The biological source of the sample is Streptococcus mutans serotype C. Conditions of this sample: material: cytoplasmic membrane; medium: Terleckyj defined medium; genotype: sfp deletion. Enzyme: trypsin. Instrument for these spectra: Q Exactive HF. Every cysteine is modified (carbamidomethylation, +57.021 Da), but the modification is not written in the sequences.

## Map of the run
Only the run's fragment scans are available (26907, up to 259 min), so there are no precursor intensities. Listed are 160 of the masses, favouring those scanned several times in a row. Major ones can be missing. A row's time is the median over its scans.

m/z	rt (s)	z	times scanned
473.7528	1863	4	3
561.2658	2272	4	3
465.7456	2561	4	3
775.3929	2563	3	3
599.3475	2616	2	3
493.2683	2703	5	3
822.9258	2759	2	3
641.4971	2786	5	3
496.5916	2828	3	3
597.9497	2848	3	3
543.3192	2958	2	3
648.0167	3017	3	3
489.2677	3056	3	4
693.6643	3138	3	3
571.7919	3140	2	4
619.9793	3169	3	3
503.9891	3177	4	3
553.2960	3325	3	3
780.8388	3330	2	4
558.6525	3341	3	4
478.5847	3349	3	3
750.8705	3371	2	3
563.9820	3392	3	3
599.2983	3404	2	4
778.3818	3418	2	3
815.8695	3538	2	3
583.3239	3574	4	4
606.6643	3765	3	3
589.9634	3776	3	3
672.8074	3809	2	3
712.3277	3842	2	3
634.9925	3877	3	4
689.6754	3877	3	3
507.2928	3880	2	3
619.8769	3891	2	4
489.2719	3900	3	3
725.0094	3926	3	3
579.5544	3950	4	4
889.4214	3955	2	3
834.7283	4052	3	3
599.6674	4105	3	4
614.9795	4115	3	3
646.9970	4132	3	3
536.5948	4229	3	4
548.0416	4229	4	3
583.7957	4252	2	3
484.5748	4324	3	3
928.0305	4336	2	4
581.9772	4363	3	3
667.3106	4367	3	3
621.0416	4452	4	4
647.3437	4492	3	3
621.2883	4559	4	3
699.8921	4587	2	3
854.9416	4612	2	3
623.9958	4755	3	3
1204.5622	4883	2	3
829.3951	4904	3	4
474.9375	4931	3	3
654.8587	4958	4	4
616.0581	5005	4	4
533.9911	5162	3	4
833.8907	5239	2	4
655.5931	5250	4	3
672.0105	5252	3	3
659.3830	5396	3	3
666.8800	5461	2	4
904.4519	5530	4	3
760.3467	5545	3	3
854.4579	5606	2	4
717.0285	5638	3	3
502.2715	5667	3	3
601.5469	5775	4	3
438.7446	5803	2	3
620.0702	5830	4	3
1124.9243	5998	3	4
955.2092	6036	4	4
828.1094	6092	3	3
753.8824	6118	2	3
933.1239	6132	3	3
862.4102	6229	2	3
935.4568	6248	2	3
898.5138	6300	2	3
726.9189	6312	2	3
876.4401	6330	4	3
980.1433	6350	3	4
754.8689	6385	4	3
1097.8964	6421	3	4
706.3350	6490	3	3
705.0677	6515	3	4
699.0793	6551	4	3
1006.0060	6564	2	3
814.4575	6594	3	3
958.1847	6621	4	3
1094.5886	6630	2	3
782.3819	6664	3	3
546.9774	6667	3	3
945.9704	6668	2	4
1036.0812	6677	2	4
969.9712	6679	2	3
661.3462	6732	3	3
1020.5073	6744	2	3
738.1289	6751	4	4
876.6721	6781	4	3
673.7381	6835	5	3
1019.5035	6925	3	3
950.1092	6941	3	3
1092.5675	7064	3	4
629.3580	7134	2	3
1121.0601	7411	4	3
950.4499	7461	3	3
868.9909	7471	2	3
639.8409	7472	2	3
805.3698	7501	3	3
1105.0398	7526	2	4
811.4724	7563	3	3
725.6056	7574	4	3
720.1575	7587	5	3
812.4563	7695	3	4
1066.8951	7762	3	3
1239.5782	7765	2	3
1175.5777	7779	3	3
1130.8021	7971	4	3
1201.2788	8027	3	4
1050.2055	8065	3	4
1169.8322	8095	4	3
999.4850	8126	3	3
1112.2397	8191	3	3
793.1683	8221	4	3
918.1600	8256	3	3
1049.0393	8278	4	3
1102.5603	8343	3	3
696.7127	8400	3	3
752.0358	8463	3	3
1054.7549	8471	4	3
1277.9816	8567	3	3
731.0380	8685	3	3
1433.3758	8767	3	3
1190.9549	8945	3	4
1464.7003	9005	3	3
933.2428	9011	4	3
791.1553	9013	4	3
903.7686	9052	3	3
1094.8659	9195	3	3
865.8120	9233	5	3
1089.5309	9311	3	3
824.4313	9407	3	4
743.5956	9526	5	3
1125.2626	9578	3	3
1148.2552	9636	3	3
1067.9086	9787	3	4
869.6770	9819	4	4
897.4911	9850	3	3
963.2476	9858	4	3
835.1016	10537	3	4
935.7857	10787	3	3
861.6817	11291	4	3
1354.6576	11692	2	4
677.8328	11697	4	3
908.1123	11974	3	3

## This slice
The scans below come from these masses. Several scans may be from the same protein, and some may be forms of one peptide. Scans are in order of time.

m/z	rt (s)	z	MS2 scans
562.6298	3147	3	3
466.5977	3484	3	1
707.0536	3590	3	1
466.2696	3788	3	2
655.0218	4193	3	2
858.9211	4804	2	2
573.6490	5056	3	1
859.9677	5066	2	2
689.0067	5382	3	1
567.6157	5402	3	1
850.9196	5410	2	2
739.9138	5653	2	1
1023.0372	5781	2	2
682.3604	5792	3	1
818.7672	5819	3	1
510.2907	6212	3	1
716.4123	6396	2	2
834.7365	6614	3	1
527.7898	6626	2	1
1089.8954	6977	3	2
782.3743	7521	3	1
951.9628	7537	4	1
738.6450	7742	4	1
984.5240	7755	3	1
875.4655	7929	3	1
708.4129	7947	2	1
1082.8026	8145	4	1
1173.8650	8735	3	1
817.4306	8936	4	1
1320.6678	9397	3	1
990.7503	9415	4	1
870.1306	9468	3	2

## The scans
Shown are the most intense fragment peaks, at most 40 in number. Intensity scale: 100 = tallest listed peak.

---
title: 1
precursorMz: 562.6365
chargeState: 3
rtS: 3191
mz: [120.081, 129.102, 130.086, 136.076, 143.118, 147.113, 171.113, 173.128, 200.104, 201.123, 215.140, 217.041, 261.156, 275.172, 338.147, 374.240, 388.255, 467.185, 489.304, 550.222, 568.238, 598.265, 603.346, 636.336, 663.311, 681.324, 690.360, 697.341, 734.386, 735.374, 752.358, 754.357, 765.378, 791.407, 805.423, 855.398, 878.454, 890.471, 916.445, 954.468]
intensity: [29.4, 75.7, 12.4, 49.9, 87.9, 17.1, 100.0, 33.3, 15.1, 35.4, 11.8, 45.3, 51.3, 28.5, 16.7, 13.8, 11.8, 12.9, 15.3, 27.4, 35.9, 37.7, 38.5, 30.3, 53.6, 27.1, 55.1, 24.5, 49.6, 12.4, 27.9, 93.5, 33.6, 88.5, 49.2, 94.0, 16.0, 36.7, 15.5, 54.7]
ID: HKLAQTELEDFINK - very likely
Protein: GntR family transcriptional regulator (IGS65_002340, A0AAX1K3N4)
Matched peaks: 147.113 y1; 261.156 y2; 374.240 y3; 636.336 y5; 765.378 y6; 878.454 y7; 129.102 y1-18; 130.086 y1-17; 791.407 b7-17; 120.081 immonium F
Likely also present: EAHETIAQAMNTIGAK, 3+, precursor 562.28. Ions: 275.172 y3; 338.147 b3; 388.255 y4; 489.304 y5; 568.238 b5; 603.346 y6; 681.324 b6; 734.386 y7; 752.358 b7; 805.423 y8

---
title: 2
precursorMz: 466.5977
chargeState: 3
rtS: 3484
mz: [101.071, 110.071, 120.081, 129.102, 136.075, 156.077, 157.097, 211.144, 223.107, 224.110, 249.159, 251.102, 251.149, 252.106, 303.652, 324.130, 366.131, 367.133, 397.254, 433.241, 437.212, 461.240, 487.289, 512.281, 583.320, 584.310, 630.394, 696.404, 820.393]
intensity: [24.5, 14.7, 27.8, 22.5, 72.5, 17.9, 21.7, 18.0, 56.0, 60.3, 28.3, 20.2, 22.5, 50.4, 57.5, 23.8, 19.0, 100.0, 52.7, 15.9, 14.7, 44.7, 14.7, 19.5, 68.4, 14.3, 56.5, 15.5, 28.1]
ID: SPIYLQIAN[Deamidated]HIK - very likely
Protein: GntR family transcriptional regulator (IGS65_002340, A0AAX1K3N4)
Matched peaks: 397.254 y3; 512.281 y4; 583.320 y5; 696.404 y6; 461.240 b4; 129.102 y1-18; 157.097 a2; 433.241 a4; 324.130 int AN[Deamidated]H; 437.212 int IAN[Deamidated]H; 487.289 int PIYL; 101.071 immonium Q; 110.071 immonium H; 136.075 immonium Y

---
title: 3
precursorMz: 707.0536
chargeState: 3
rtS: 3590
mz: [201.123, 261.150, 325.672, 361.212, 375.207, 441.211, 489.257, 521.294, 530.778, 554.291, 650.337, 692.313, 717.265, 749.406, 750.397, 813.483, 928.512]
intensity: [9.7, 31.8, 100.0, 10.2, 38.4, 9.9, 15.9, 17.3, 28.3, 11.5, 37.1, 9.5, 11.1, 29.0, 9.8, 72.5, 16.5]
ID: RAVGHEVIDTLDPSQQIIK - very likely
Protein: Signal recognition particle protein (ffh, Q54431)
Matched peaks: 813.483 y7; 928.512 y8; 521.294 b5; 261.150 b5^2; 650.337 b6; 325.672 b6^2; 749.406 b7; 375.207 b7^2; 489.257 b9^2; 530.778 b10-18^2; 441.211 int PSQQ; 554.291 int PSQQI

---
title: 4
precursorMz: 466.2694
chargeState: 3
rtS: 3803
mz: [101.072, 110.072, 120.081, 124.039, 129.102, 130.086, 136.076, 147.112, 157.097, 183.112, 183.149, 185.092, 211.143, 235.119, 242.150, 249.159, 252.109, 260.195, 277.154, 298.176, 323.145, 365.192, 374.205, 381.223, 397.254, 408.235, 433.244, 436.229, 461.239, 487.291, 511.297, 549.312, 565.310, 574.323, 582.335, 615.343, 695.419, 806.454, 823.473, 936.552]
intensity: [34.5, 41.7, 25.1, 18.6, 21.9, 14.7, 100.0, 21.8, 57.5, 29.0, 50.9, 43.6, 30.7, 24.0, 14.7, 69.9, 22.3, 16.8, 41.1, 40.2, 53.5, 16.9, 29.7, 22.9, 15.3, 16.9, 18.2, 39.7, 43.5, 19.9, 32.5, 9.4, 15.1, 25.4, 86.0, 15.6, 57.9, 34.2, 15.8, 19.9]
Against scan 2, the neutral mass is about 0.98 Da lighter. Recurring here: that scan's b4 and y3. Shifted by that mass: scan 2's y4 to 511.297, y5 to 582.335, y6 to 695.419.
ID: SPIYLQIANHIK - near certain
Protein: GntR family transcriptional regulator (IGS65_002340, A0AAX1K3N4)
Matched peaks: 147.112 y1; 260.195 y2; 397.254 y3; 511.297 y4; 582.335 y5; 695.419 y6; 823.473 y7; 936.552 y8; 185.092 b2; 298.176 b3; 461.239 b4; 574.323 b5; 129.102 y1-18; 130.086 y1-17; 565.310 y5-17; 806.454 y7-17; 157.097 a2; 433.244 a4; 183.149 int PI-28; 211.143 int PI; 242.150 int LQ; 249.159 int IY-28; 252.109 int NH; 277.154 int IY; 323.145 int ANH; 365.192 int NHI; 374.205 int PIY; 436.229 int IANH; 487.291 int PIYL; 101.072 immonium Q; 110.072 immonium H; 136.076 immonium Y

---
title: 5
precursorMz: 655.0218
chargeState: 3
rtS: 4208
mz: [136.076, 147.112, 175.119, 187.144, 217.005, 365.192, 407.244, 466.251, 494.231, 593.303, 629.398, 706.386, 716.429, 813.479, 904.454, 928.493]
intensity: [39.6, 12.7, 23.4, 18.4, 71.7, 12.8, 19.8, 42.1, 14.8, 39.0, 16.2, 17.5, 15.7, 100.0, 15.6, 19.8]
Against scan 3, the neutral mass is about 156.10 Da lighter. The peaks in common include that scan's y7. Shifted by that mass: that scan's b5 to 365.192 (b4 here), b6 to 494.231 (b5 here), b7 to 593.303 (b6 here).
ID: AVGHEVIDTLDPSQQIIK - near certain
Protein: Signal recognition particle protein (ffh, Q54431)
Matched peaks: 147.112 y1; 187.144 y3^2; 629.398 y5; 716.429 y6; 813.479 y7; 407.244 y7^2; 365.192 b4; 494.231 b5; 593.303 b6; 706.386 b7; 904.454 b9-18

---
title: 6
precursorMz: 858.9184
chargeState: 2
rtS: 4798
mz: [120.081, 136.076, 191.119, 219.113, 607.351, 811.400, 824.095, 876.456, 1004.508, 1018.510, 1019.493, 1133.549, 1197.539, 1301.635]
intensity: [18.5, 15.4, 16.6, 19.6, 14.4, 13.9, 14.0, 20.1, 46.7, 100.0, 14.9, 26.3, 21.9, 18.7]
ID: AFTSLEQEGM[Oxidation]VFSVR - very likely
Protein: GntR family transcriptional regulator (IGS65_002340, A0AAX1K3N4)
Matched peaks: 607.351 y5; 811.400 y7; 1197.539 y10; 219.113 b2; 876.456 y8-64; 191.119 a2; 120.081 immonium F

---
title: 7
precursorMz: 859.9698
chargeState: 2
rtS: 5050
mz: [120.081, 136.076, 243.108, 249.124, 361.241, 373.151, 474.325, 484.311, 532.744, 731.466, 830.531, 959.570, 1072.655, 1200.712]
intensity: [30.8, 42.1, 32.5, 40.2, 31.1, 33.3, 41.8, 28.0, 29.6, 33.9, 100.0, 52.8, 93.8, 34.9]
ID: EFNQQLEVTGVILTK - near certain
Protein: Signal recognition particle protein (ffh, Q54431)
Matched peaks: 361.241 y3; 474.325 y4; 731.466 y7; 830.531 y8; 959.570 y9; 1072.655 y10; 1200.712 y11; 373.151 b3-18; 249.124 a2; 243.108 int NQ; 120.081 immonium F

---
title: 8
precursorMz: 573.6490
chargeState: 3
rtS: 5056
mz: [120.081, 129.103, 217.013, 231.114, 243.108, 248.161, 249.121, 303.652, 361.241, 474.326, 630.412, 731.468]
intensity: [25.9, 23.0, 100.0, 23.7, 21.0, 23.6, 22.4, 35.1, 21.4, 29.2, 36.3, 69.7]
Same neutral mass as scan 7, in a different charge state and at about the same time. Shared peaks include scan 7's y3, y4 and y7.
ID: EFNQQLEVTGVILTK - very likely
Protein: Signal recognition particle protein (ffh, Q54431)
Matched peaks: 248.161 y2; 361.241 y3; 474.326 y4; 630.412 y6; 731.468 y7; 129.103 y1-18; 249.121 a2; 243.108 int NQ; 120.081 immonium F

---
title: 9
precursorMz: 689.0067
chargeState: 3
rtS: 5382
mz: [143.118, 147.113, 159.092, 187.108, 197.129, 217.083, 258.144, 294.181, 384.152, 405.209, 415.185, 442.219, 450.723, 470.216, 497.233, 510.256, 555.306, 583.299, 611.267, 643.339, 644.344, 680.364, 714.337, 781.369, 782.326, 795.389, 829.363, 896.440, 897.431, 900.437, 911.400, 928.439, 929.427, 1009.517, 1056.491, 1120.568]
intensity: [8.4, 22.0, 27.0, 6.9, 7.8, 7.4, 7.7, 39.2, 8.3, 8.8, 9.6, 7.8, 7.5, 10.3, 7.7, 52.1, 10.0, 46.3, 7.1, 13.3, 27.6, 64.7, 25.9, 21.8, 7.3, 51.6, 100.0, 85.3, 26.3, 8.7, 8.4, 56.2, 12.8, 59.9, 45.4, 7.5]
ID: FANHLMDVQLTDGISEFK - near certain
Protein: Stress response protein possible glycosyltransferase involved in cell wall biogenesis (csbB, Q8DRY8)
Matched peaks: 147.113 y1; 294.181 y2; 510.256 y4; 680.364 y6; 795.389 y7; 896.440 y8; 1009.517 y9; 470.216 b4; 583.299 b5; 714.337 b6; 829.363 b7; 415.185 b7^2; 928.439 b8; 1056.491 b9; 405.209 y3-18; 1120.568 y10-17; 911.400 b8-17; 442.219 a4; 555.306 a5; 900.437 a8; 217.083 int TD; 258.144 int GIS

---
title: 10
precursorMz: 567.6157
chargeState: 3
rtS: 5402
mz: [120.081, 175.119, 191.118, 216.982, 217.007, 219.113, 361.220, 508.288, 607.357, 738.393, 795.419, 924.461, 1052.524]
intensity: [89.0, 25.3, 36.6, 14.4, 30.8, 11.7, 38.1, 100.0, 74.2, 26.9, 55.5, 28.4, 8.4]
Against scan 6, the neutral mass is about 16.00 Da lighter. Shared peaks include that scan's b2 and y5. Shifted by that mass: that scan's y7 to 795.419.
ID: AFTSLEQEGMVFSVR - near certain
Protein: GntR family transcriptional regulator (IGS65_002340, A0AAX1K3N4)
Matched peaks: 175.119 y1; 361.220 y3; 508.288 y4; 607.357 y5; 738.393 y6; 795.419 y7; 924.461 y8; 1052.524 y9; 219.113 b2; 191.118 a2; 120.081 immonium F

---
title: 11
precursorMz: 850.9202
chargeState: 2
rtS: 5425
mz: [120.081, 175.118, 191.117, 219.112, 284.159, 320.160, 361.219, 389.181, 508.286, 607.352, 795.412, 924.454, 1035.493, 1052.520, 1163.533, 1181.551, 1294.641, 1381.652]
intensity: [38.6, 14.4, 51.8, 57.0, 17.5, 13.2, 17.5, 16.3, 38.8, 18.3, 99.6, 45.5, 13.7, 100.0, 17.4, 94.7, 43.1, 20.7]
The same neutral mass as scan 10, in a different charge state and at about the same time. Shared peaks include scan 10's b2, y1, y3, y4, y5, y7, y8 and y9.
ID: AFTSLEQEGMVFSVR - near certain
Protein: GntR family transcriptional regulator (IGS65_002340, A0AAX1K3N4)
Matched peaks: 175.118 y1; 361.219 y3; 508.286 y4; 607.352 y5; 795.412 y7; 924.454 y8; 1052.520 y9; 1181.551 y10; 1294.641 y11; 1381.652 y12; 219.112 b2; 320.160 b3; 1035.493 y9-17; 1163.533 y10-18; 389.181 b4-18; 191.117 a2; 120.081 immonium F

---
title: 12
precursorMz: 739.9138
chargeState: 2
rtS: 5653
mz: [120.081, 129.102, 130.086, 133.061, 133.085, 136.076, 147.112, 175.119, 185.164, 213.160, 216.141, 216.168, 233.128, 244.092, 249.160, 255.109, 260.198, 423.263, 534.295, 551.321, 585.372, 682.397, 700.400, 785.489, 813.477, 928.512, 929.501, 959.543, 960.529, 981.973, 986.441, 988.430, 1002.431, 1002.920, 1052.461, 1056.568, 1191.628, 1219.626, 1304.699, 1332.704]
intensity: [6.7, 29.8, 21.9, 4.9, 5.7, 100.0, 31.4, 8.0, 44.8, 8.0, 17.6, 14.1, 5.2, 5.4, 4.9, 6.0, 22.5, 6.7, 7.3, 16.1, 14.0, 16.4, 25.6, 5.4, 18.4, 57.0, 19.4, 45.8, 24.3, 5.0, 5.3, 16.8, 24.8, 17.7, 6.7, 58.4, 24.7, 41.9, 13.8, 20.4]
ID: DRLTTILDQYIK - near certain
Protein: GntR family transcriptional regulator (IGS65_002340, A0AAX1K3N4)
Matched peaks: 147.112 y1; 260.198 y2; 423.263 y3; 551.321 y4; 682.397 y11^2; 700.400 b6; 813.477 b7; 928.512 b8; 1056.568 b9; 1219.626 b10; 1332.704 b11; 129.102 y1-18; 130.086 y1-17; 534.295 y4-17; 255.109 b2-17; 785.489 a7; 1191.628 a10; 244.092 int DQ; 136.076 immonium Y

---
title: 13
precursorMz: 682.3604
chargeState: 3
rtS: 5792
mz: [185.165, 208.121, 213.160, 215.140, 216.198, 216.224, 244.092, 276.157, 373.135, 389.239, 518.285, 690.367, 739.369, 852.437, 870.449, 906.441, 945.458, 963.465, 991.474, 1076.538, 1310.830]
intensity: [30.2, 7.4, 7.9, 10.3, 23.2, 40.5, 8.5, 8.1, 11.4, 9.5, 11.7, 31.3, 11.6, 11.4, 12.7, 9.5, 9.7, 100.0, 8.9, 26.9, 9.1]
ID: IVNEELTAVLGSETAEIEK - near certain
Protein: Signal recognition particle protein (ffh, Q54431)
Matched peaks: 276.157 y2; 389.239 y3; 518.285 y4; 690.367 y6; 906.441 y8; 963.465 y9; 1076.538 y10; 213.160 b2; 870.449 b8; 945.458 y9-18; 852.437 b8-18; 185.165 a2; 215.140 int LT; 244.092 int NE; 373.135 int NEE

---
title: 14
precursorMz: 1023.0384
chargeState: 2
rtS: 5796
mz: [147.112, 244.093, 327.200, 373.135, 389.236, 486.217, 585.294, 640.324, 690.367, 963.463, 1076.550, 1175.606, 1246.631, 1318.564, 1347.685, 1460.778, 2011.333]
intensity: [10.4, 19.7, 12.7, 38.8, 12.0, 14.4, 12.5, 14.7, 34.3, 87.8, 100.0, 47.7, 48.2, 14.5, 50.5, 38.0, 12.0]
The same neutral mass as scan 13, in a different charge state and at about the same time. Recurring here: that scan's y3, y6, y9 and y10.
ID: IVNEELTAVLGSETAEIEK - near certain
Protein: Signal recognition particle protein (ffh, Q54431)
Matched peaks: 147.112 y1; 389.236 y3; 690.367 y6; 963.463 y9; 1076.550 y10; 1175.606 y11; 1246.631 y12; 1347.685 y13; 1460.778 y14; 327.200 b3; 585.294 b5; 244.093 int NE; 373.135 int NEE; 486.217 int NEEL

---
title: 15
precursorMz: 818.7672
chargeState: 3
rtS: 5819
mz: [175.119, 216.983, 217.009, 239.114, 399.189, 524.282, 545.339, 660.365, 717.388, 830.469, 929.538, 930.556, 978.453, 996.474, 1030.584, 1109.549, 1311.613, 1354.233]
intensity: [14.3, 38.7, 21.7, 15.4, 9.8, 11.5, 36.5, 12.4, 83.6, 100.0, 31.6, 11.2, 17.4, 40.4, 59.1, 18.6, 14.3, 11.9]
ID: THTLAAGDASAISDITVIGDSVALR - near certain
Protein: Acetyltransferase (IGS65_007985, A0AAX1K1P1)
Matched peaks: 175.119 y1; 545.339 y5; 660.365 y6; 717.388 y7; 830.469 y8; 929.538 y9; 1030.584 y10; 239.114 b2; 524.282 b5; 996.474 b11; 1109.549 b12; 1311.613 b14; 978.453 b11-18

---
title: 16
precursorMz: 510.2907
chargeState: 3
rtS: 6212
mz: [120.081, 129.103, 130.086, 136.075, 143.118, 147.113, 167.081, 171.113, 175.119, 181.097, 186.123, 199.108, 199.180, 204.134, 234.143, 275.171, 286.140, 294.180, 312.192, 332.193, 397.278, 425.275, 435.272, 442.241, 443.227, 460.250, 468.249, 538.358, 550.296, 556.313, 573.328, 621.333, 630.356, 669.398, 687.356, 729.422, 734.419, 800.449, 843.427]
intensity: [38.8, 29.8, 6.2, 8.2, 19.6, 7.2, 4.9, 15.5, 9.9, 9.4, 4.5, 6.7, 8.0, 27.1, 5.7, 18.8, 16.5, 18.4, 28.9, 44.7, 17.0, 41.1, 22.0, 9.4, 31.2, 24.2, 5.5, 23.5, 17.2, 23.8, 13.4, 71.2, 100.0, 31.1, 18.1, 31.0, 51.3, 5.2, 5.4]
ID: IPTIIMMVGLQGAGK - near certain
Protein: Signal recognition particle protein (ffh, Q54431)
Matched peaks: 147.113 y1; 204.134 y2; 275.171 y3; 332.193 y4; 460.250 y5; 573.328 y6; 630.356 y7; 729.422 y8; 312.192 b3; 425.275 b4; 538.358 b5; 669.398 b6; 800.449 b7; 129.103 y1-18; 130.086 y1-17; 186.123 y2-18; 443.227 y5-17; 556.313 y6-17; 294.180 b3-18; 397.278 a4; 143.118 int GL-28; 171.113 int GL; 181.097 int PT-18; 199.108 int PT; 687.356 int PTIIMM

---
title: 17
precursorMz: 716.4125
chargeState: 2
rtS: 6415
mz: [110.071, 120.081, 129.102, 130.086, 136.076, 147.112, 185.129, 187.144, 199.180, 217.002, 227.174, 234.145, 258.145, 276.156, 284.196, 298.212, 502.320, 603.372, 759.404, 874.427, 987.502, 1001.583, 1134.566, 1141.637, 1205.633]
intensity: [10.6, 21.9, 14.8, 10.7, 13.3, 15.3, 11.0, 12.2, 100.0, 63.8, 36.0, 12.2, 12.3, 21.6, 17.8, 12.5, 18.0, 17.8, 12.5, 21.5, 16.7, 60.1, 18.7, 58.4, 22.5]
ID: ILGM[Oxidation]GDLLTLIEK - near certain
Protein: Signal recognition particle protein (ffh, Q54431)
Matched peaks: 147.112 y1; 276.156 y2; 502.320 y4; 603.372 y5; 1001.583 y9; 1205.633 y11; 227.174 b2; 284.196 b3; 129.102 y1-18; 130.086 y1-17; 258.145 y2-18; 1141.637 y11-64; 199.180 a2

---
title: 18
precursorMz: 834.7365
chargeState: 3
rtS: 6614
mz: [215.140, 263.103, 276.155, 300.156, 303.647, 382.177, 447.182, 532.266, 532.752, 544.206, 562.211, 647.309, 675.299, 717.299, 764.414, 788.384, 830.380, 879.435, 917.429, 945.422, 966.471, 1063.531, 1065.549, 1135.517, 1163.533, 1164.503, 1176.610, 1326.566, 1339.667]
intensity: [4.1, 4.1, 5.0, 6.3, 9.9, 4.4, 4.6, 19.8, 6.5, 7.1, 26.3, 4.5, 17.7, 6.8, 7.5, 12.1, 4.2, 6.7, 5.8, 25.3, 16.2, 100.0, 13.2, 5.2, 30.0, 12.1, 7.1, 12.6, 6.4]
ID: ADKETGDIDFAYLPSDFDIIEK - very likely
Protein: Ribonuclease R (rnr, A0AAX1K3B3)
Matched peaks: 276.155 y2; 764.414 y6; 879.435 y7; 966.471 y8; 1063.531 y9; 532.266 y9^2; 1176.610 y10; 1339.667 y11; 717.299 b7; 830.380 b8; 945.422 b9; 1163.533 b11; 1326.566 b12; 1135.517 a11; 263.103 int DF; 382.177 int FAY; 447.182 int PSDF; 562.211 int PSDFD; 675.299 int PSDFDI

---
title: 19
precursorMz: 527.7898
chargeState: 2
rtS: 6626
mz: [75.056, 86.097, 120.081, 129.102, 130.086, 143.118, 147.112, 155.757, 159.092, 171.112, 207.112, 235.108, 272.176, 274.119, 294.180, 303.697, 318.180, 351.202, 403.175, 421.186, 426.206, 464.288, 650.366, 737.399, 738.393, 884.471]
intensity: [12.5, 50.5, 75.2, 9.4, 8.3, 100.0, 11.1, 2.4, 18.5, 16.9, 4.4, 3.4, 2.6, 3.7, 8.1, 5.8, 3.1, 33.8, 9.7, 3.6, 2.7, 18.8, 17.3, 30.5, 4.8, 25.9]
ID: GIFSWIGFK - near certain
Protein: Stress response protein possible glycosyltransferase involved in cell wall biogenesis (csbB, Q8DRY8)
Matched peaks: 147.112 y1; 294.180 y2; 351.202 y3; 464.288 y4; 650.366 y5; 737.399 y6; 884.471 y7; 171.112 b2; 318.180 b3; 129.102 y1-18; 130.086 y1-17; 143.118 a2; 207.112 int FS-28; 235.108 int FS; 274.119 int SW; 403.175 int FSW-18; 421.186 int FSW; 86.097 immonium L/I; 120.081 immonium F; 159.092 immonium W

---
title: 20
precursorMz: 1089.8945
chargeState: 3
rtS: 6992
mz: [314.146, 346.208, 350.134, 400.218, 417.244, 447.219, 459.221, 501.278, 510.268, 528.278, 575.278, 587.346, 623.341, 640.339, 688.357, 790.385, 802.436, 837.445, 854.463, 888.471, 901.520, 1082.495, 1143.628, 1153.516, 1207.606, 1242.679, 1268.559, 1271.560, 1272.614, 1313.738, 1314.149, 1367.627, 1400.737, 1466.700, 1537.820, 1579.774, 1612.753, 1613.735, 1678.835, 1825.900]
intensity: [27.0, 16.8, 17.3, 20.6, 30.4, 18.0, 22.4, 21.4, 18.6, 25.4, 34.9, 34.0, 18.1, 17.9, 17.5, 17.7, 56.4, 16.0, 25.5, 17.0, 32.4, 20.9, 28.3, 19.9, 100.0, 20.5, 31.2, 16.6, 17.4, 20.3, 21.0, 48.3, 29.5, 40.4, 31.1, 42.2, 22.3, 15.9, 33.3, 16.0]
ID: TLGQQINVPVFDMGTEHSAVEIVSQGLAQAK - very likely
Protein: Signal recognition particle protein (ffh, Q54431)
Matched peaks: 346.208 y3; 417.244 y4; 587.346 y6; 802.436 y8; 901.520 y9; 1143.628 y11; 1313.738 y13; 1537.820 y15; 1207.606 y23^2; 1314.149 y25^2; 400.218 b4; 528.278 b5; 854.463 b8; 510.268 b5-18; 623.341 b6-18; 837.445 b8-17; 314.146 int GQQ; 459.221 int PVFD

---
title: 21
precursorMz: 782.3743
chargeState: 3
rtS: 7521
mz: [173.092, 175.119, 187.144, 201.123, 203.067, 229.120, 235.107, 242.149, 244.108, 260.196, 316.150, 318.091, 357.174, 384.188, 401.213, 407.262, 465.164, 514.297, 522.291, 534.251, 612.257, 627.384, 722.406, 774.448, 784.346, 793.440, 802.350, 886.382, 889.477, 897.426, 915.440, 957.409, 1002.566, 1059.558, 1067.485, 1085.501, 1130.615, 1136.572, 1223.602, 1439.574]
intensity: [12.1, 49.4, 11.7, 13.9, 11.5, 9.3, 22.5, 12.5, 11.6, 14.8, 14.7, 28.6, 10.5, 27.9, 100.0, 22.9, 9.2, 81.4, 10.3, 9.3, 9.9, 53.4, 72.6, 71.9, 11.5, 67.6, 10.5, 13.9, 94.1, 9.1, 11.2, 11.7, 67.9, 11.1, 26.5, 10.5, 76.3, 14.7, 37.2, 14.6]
ID: WGVACGTATAFSDDLASIDFIK - very likely
Protein: Tagatose-6-phosphate kinase (fxpB, Q8KWU0)
Matched peaks: 260.196 y2; 407.262 y3; 522.291 y4; 722.406 y6; 793.440 y7; 1136.572 y10; 1223.602 y11; 244.108 b2; 1439.574 b14; 886.382 b9-18; 957.409 b10-18; 316.150 int SID; 318.091 int SDD

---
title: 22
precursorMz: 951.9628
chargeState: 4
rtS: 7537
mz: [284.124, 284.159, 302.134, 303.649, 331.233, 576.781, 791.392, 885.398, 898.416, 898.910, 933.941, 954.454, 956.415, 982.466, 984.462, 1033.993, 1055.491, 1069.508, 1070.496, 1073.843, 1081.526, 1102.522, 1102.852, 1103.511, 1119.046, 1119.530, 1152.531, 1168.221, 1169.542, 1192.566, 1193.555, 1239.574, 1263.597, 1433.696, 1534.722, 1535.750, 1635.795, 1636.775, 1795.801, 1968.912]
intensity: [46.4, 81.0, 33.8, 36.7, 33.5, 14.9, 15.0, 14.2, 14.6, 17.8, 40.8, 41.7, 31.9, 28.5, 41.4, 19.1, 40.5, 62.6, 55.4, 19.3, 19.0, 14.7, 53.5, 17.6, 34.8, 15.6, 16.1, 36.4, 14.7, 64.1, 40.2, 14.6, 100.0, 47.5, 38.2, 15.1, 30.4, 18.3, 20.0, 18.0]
ID: unknown

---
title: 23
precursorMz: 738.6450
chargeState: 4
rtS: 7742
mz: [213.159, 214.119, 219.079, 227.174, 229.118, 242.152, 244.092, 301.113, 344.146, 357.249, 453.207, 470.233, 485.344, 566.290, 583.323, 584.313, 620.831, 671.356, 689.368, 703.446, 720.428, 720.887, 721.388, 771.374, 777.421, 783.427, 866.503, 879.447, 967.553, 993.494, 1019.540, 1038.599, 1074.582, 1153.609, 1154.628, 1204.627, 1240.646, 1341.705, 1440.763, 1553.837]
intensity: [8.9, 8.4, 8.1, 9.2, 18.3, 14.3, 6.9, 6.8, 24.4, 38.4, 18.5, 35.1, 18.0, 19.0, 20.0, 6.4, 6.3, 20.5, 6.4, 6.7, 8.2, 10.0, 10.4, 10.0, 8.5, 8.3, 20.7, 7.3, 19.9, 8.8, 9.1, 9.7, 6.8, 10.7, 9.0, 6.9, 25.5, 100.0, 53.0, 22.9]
ID: GAQNVIISMAGDGALLVTSDATYFAKPIK - near certain
Protein: Tagatose-6-phosphate kinase (fxpB, Q8KWU0)
Matched peaks: 357.249 y3; 485.344 y4; 703.446 y6; 866.503 y7; 967.553 y8; 1038.599 y9; 1153.609 y10; 1240.646 y11; 620.831 y11^2; 1341.705 y12; 671.356 y12^2; 1440.763 y13; 720.887 y13^2; 1553.837 y14; 777.421 y14^2; 1019.540 y20^2; 470.233 b5; 583.323 b6; 783.427 b8; 453.207 b5-17; 566.290 b6-17; 213.159 int VI; 214.119 int NV; 219.079 int SM; 227.174 int II; 244.092 int AGD; 301.113 int AGDG; 721.388 y13^2 M+1

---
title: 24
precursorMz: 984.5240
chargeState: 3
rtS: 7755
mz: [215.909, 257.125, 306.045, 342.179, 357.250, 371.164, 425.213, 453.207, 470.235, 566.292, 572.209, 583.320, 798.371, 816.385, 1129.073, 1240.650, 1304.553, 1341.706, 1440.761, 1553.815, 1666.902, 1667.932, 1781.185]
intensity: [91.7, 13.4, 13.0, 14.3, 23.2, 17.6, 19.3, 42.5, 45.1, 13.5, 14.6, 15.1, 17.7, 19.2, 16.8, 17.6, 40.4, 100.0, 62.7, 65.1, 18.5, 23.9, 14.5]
Same neutral mass as scan 23, at another charge and at about the same time. Recurring here: that scan's b5, b6, y3, y11, y12 and y13.
ID: GAQNVIISMAGDGALLVTSDATYFAKPIK - very likely
Protein: Tagatose-6-phosphate kinase (fxpB, Q8KWU0)
Matched peaks: 357.250 y3; 1240.650 y11; 1341.706 y12; 1440.761 y13; 257.125 b3; 371.164 b4; 470.235 b5; 583.320 b6; 453.207 b5-17; 566.292 b6-17; 342.179 int QNV

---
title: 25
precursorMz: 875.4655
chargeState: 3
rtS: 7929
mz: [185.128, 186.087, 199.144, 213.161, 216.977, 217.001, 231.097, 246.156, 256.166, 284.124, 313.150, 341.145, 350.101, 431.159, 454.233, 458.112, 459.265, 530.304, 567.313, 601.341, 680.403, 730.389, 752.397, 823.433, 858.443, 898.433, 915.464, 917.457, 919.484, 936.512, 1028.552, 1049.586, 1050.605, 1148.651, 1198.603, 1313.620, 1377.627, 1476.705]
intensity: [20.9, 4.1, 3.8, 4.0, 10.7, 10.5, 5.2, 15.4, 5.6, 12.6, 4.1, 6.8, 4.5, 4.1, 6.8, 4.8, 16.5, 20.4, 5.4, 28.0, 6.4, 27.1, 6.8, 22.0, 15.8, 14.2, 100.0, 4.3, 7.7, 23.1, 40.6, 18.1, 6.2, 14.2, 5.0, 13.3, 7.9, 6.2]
ID: ALANPNEILLVVDSM[Oxidation]IGQEAANVAR - near certain
Protein: Signal recognition particle protein (ffh, Q54431)
Matched peaks: 246.156 y2; 459.265 y4; 530.304 y5; 601.341 y6; 730.389 y7; 858.443 y8; 915.464 y9; 1028.552 y10; 1377.627 y13; 1476.705 y14; 185.128 b2; 256.166 b3; 823.433 b8; 936.512 b9; 1049.586 b10; 1148.651 b11; 898.433 y9-17; 919.484 b9-17; 186.087 int AN; 199.144 int VV; 213.161 int LV; 341.145 int PNE; 350.101 int DSM[Oxidation]; 567.313 int PNEIL

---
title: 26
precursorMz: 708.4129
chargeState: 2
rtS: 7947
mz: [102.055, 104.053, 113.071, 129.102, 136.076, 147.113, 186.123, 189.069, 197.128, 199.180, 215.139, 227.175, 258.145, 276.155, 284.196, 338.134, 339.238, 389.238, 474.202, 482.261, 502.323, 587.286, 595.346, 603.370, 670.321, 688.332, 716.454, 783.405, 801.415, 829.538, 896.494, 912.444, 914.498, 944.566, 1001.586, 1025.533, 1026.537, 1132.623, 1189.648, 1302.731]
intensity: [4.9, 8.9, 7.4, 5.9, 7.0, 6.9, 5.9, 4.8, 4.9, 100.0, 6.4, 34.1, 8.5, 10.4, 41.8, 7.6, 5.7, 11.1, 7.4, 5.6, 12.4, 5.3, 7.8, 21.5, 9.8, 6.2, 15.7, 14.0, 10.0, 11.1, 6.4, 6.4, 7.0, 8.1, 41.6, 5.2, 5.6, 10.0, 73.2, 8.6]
Against scan 17, the neutral mass is about 16.00 Da lighter. The peaks in common include that scan's b2, b3, y1, y2, y4, y5 and y9. Shifted by that mass: that scan's y11 to 1189.648.
ID: ILGMGDLLTLIEK - near certain
Protein: Signal recognition particle protein (ffh, Q54431)
Matched peaks: 147.113 y1; 276.155 y2; 389.238 y3; 502.323 y4; 603.370 y5; 716.454 y6; 829.538 y7; 944.566 y8; 1001.586 y9; 1132.623 y10; 1189.648 y11; 1302.731 y12; 227.175 b2; 284.196 b3; 587.286 b6; 914.498 b9; 129.102 y1-18; 258.145 y2-18; 896.494 b9-18; 199.180 a2; 189.069 int GM; 197.128 int LT-18; 215.139 int LT; 102.055 immonium E; 104.053 immonium M

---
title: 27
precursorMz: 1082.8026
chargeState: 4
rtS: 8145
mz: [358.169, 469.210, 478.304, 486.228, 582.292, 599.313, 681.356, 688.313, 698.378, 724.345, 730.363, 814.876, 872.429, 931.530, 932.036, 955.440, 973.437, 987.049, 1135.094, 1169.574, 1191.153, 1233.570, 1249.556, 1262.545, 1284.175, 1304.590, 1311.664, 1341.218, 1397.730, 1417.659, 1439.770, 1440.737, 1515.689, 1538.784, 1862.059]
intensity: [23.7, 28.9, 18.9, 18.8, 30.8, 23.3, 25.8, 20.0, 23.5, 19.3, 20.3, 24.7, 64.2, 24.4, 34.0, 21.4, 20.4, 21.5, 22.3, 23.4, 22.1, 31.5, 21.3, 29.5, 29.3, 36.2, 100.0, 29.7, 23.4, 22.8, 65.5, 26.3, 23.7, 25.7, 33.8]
ID: QTGAQIVCDFEGQTLLDALDYQPLLVKPNNHELEAIFK - very likely
Protein: Tagatose-6-phosphate kinase (fxpB, Q8KWU0)
Matched peaks: 478.304 y4; 1311.664 y11; 1439.770 y12; 1862.059 y16; 931.530 y16^2; 1191.153 y20^2; 1284.175 y22^2; 358.169 b4; 486.228 b5; 599.313 b6; 698.378 b7; 973.437 b9; 1249.556 b11; 987.049 y17-17^2; 469.210 b5-17; 582.292 b6-17; 681.356 b7-17; 955.440 b9-18; 932.036 y16^2 M+1

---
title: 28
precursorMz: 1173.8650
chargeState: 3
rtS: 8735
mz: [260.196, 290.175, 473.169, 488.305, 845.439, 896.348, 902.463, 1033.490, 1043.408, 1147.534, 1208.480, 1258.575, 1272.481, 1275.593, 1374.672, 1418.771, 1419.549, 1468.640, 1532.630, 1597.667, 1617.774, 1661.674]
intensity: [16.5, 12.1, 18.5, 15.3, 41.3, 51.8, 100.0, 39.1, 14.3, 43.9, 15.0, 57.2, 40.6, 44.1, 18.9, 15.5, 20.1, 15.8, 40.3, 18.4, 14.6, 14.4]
ID: M[Oxidation]RENSFDFNDFIEQLDQVQNMGPMEDILK - near certain
Protein: a variant or close relative of Signal recognition particle protein (ffh, Q54431)
Matched peaks: 260.196 y2; 488.305 y4; 845.439 y7; 902.463 y8; 1033.490 y9; 1147.534 y10; 1275.593 y11; 1374.672 y12; 1617.774 y14; 896.348 b7; 1043.408 b8; 1272.481 b10; 1419.549 b11; 1532.630 b12; 1661.674 b13; 1258.575 y11-17; 1208.480 b10-64; 1468.640 b12-64; 1597.667 b13-64; 473.169 int PMED

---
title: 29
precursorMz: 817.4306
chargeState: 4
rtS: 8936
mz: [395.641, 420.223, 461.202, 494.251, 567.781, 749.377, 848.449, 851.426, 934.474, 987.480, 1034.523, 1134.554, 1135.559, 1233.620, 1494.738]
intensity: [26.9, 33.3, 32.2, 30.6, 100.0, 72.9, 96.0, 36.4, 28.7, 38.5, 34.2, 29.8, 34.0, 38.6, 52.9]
ID: IVPAQVHEDPLFVVVEPFSEWVVETAAMK - toss-up
Protein: Mannitol-1-phosphate 5-dehydrogenase (mtlD, Q02418), if the peptide is right
Matched peaks: 420.223 y4; 749.377 y7; 848.449 y8; 1034.523 y9; 461.202 int EPFS

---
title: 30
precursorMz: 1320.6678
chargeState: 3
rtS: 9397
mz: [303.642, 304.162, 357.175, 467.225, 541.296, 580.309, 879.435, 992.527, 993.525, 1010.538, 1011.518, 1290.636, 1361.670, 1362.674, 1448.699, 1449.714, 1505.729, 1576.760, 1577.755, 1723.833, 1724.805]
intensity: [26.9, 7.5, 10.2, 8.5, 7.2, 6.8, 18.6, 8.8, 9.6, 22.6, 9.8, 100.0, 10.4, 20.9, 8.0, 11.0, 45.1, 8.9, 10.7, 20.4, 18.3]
ID: EQVLALENILQQLSQDDTVVFAGSAPSNLGNQIYER - very likely
Protein: Tagatose-6-phosphate kinase (fxpB, Q8KWU0)
Matched peaks: 304.162 y2; 467.225 y3; 580.309 y4; 879.435 y7; 992.527 y8; 1290.636 y11; 1361.670 y12; 1448.699 y13; 1505.729 y14; 1576.760 y15; 1723.833 y16; 357.175 b3; 541.296 b5; 1010.538 b9; 993.525 b9-17; 1449.714 y13 M+1; 1577.755 y15 M+1

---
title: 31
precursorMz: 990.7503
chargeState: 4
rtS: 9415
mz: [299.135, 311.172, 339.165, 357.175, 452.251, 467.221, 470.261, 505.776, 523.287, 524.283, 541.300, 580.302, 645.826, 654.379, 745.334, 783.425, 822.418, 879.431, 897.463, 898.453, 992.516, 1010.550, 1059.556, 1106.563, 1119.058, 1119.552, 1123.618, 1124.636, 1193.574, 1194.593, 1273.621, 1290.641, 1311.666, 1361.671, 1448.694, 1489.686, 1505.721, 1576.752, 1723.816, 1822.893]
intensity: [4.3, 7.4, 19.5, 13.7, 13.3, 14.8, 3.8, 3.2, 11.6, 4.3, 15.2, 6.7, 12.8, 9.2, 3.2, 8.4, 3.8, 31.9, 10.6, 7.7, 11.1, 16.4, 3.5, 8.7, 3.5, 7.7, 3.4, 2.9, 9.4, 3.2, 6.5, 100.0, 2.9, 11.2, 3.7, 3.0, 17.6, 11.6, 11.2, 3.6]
Same neutral mass as scan 30, at another charge and at about the same time. Shared peaks include that scan's y7, y8, y11, y12, y13, y14, y15 and y16.
ID: EQVLALENILQQLSQDDTVVFAGSAPSNLGNQIYER - near certain
Protein: Tagatose-6-phosphate kinase (fxpB, Q8KWU0)
Matched peaks: 467.221 y3; 580.302 y4; 822.418 y6; 879.431 y7; 992.516 y8; 1106.563 y9; 1193.574 y10; 1290.641 y11; 645.826 y11^2; 1361.671 y12; 1448.694 y13; 1505.721 y14; 1576.752 y15; 1723.816 y16; 1822.893 y17; 357.175 b3; 470.261 b4; 541.300 b5; 654.379 b6; 783.425 b7; 897.463 b8; 1010.550 b9; 1123.618 b10; 1273.621 y11-17; 339.165 b3-18; 452.251 b4-18; 523.287 b5-18; 299.135 int PSN

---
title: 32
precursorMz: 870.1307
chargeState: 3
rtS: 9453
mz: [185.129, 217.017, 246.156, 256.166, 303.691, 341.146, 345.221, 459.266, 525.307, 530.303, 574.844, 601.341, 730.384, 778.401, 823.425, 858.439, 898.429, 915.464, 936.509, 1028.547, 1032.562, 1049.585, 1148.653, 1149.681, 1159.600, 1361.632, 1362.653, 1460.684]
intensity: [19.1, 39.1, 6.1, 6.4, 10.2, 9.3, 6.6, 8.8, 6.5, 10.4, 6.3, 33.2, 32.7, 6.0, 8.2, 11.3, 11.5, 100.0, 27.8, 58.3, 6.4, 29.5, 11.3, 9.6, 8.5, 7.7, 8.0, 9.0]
Against scan 25, the neutral mass is about 16.00 Da lighter. Shared peaks include scan 25's y2, y4, y5, y6, y7, y8, y9 and y10. Moved by the same mass: that scan's y13 to 1361.632.
ID: ALANPNEILLVVDSMIGQEAANVAR - near certain
Protein: Signal recognition particle protein (ffh, Q54431)
Matched peaks: 246.156 y2; 345.221 y3; 459.266 y4; 530.303 y5; 601.341 y6; 730.384 y7; 858.439 y8; 915.464 y9; 1028.547 y10; 1159.600 y11; 1361.632 y13; 185.129 b2; 256.166 b3; 823.425 b8; 936.509 b9; 1049.585 b10; 1148.653 b11; 898.429 y9-17; 1032.562 b10-17; 341.146 int PNE

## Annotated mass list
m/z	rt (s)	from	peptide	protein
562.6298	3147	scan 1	HKLAQTELEDFINK	GntR family transcriptional regulator (A0AAX1K3N4)
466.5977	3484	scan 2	SPIYLQIAN[Deamidated]HIK	GntR family transcriptional regulator (A0AAX1K3N4)
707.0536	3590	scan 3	RAVGHEVIDTLDPSQQIIK	ffh
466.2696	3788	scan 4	SPIYLQIANHIK	GntR family transcriptional regulator (A0AAX1K3N4)
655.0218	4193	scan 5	AVGHEVIDTLDPSQQIIK	ffh
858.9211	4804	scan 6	AFTSLEQEGM[Oxidation]VFSVR	GntR family transcriptional regulator (A0AAX1K3N4)
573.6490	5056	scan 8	EFNQQLEVTGVILTK	ffh
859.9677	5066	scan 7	EFNQQLEVTGVILTK	ffh
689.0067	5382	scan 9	FANHLMDVQLTDGISEFK	csbB
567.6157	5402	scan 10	AFTSLEQEGMVFSVR	GntR family transcriptional regulator (A0AAX1K3N4)
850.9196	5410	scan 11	AFTSLEQEGMVFSVR	GntR family transcriptional regulator (A0AAX1K3N4)
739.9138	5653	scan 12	DRLTTILDQYIK	GntR family transcriptional regulator (A0AAX1K3N4)
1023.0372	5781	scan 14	IVNEELTAVLGSETAEIEK	ffh
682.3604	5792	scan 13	IVNEELTAVLGSETAEIEK	ffh
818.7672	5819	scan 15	THTLAAGDASAISDITVIGDSVALR	Acetyltransferase (A0AAX1K1P1)
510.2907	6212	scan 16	IPTIIMMVGLQGAGK	ffh
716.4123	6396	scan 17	ILGM[Oxidation]GDLLTLIEK	ffh
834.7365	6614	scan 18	ADKETGDIDFAYLPSDFDIIEK	rnr
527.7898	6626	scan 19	GIFSWIGFK	csbB
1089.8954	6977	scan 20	TLGQQINVPVFDMGTEHSAVEIVSQGLAQAK	ffh
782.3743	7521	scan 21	WGVACGTATAFSDDLASIDFIK	fxpB
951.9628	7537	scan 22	unknown	-
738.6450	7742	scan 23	GAQNVIISMAGDGALLVTSDATYFAKPIK	fxpB
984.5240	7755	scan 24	GAQNVIISMAGDGALLVTSDATYFAKPIK	fxpB
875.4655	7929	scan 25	ALANPNEILLVVDSM[Oxidation]IGQEAANVAR	ffh
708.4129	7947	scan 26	ILGMGDLLTLIEK	ffh
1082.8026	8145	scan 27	QTGAQIVCDFEGQTLLDALDYQPLLVKPNNHELEAIFK	fxpB
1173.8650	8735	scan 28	M[Oxidation]RENSFDFNDFIEQLDQVQNMGPMEDILK	a variant or close relative of ffh
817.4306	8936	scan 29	IVPAQVHEDPLFVVVEPFSEWVVETAAMK (uncertain)	mtlD, if the peptide is right
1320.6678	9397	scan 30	EQVLALENILQQLSQDDTVVFAGSAPSNLGNQIYER	fxpB
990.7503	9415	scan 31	EQVLALENILQQLSQDDTVVFAGSAPSNLGNQIYER	fxpB
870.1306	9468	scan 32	ALANPNEILLVVDSMIGQEAANVAR	ffh

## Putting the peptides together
- Scans 1, 2, 4, 6, 10, 11 and 12: 4 peptides of GntR family transcriptional regulator (IGS65_002340, A0AAX1K3N4). These scans cover residues 9-20, 54-68, 86-99 and 108-119 of its 123 residues.
- Scans 3, 5, 7, 8, 13, 14, 16, 17, 20, 25, 26, 28 and 32: 9 peptides of Signal recognition particle protein (ffh, Q54431) or of its close relatives.
- Scans 9 and 19: 2 peptides of Stress response protein possible glycosyltransferase involved in cell wall biogenesis (csbB, Q8DRY8). These scans cover residues 143-160 and 182-190 of its 319 residues.
- Scans 21, 23, 24, 27, 30 and 31: 4 peptides of Tagatose-6-phosphate kinase (fxpB, Q8KWU0). These scans cover residues 111-146, 153-190, 210-238 and 271-292 of its 303 residues.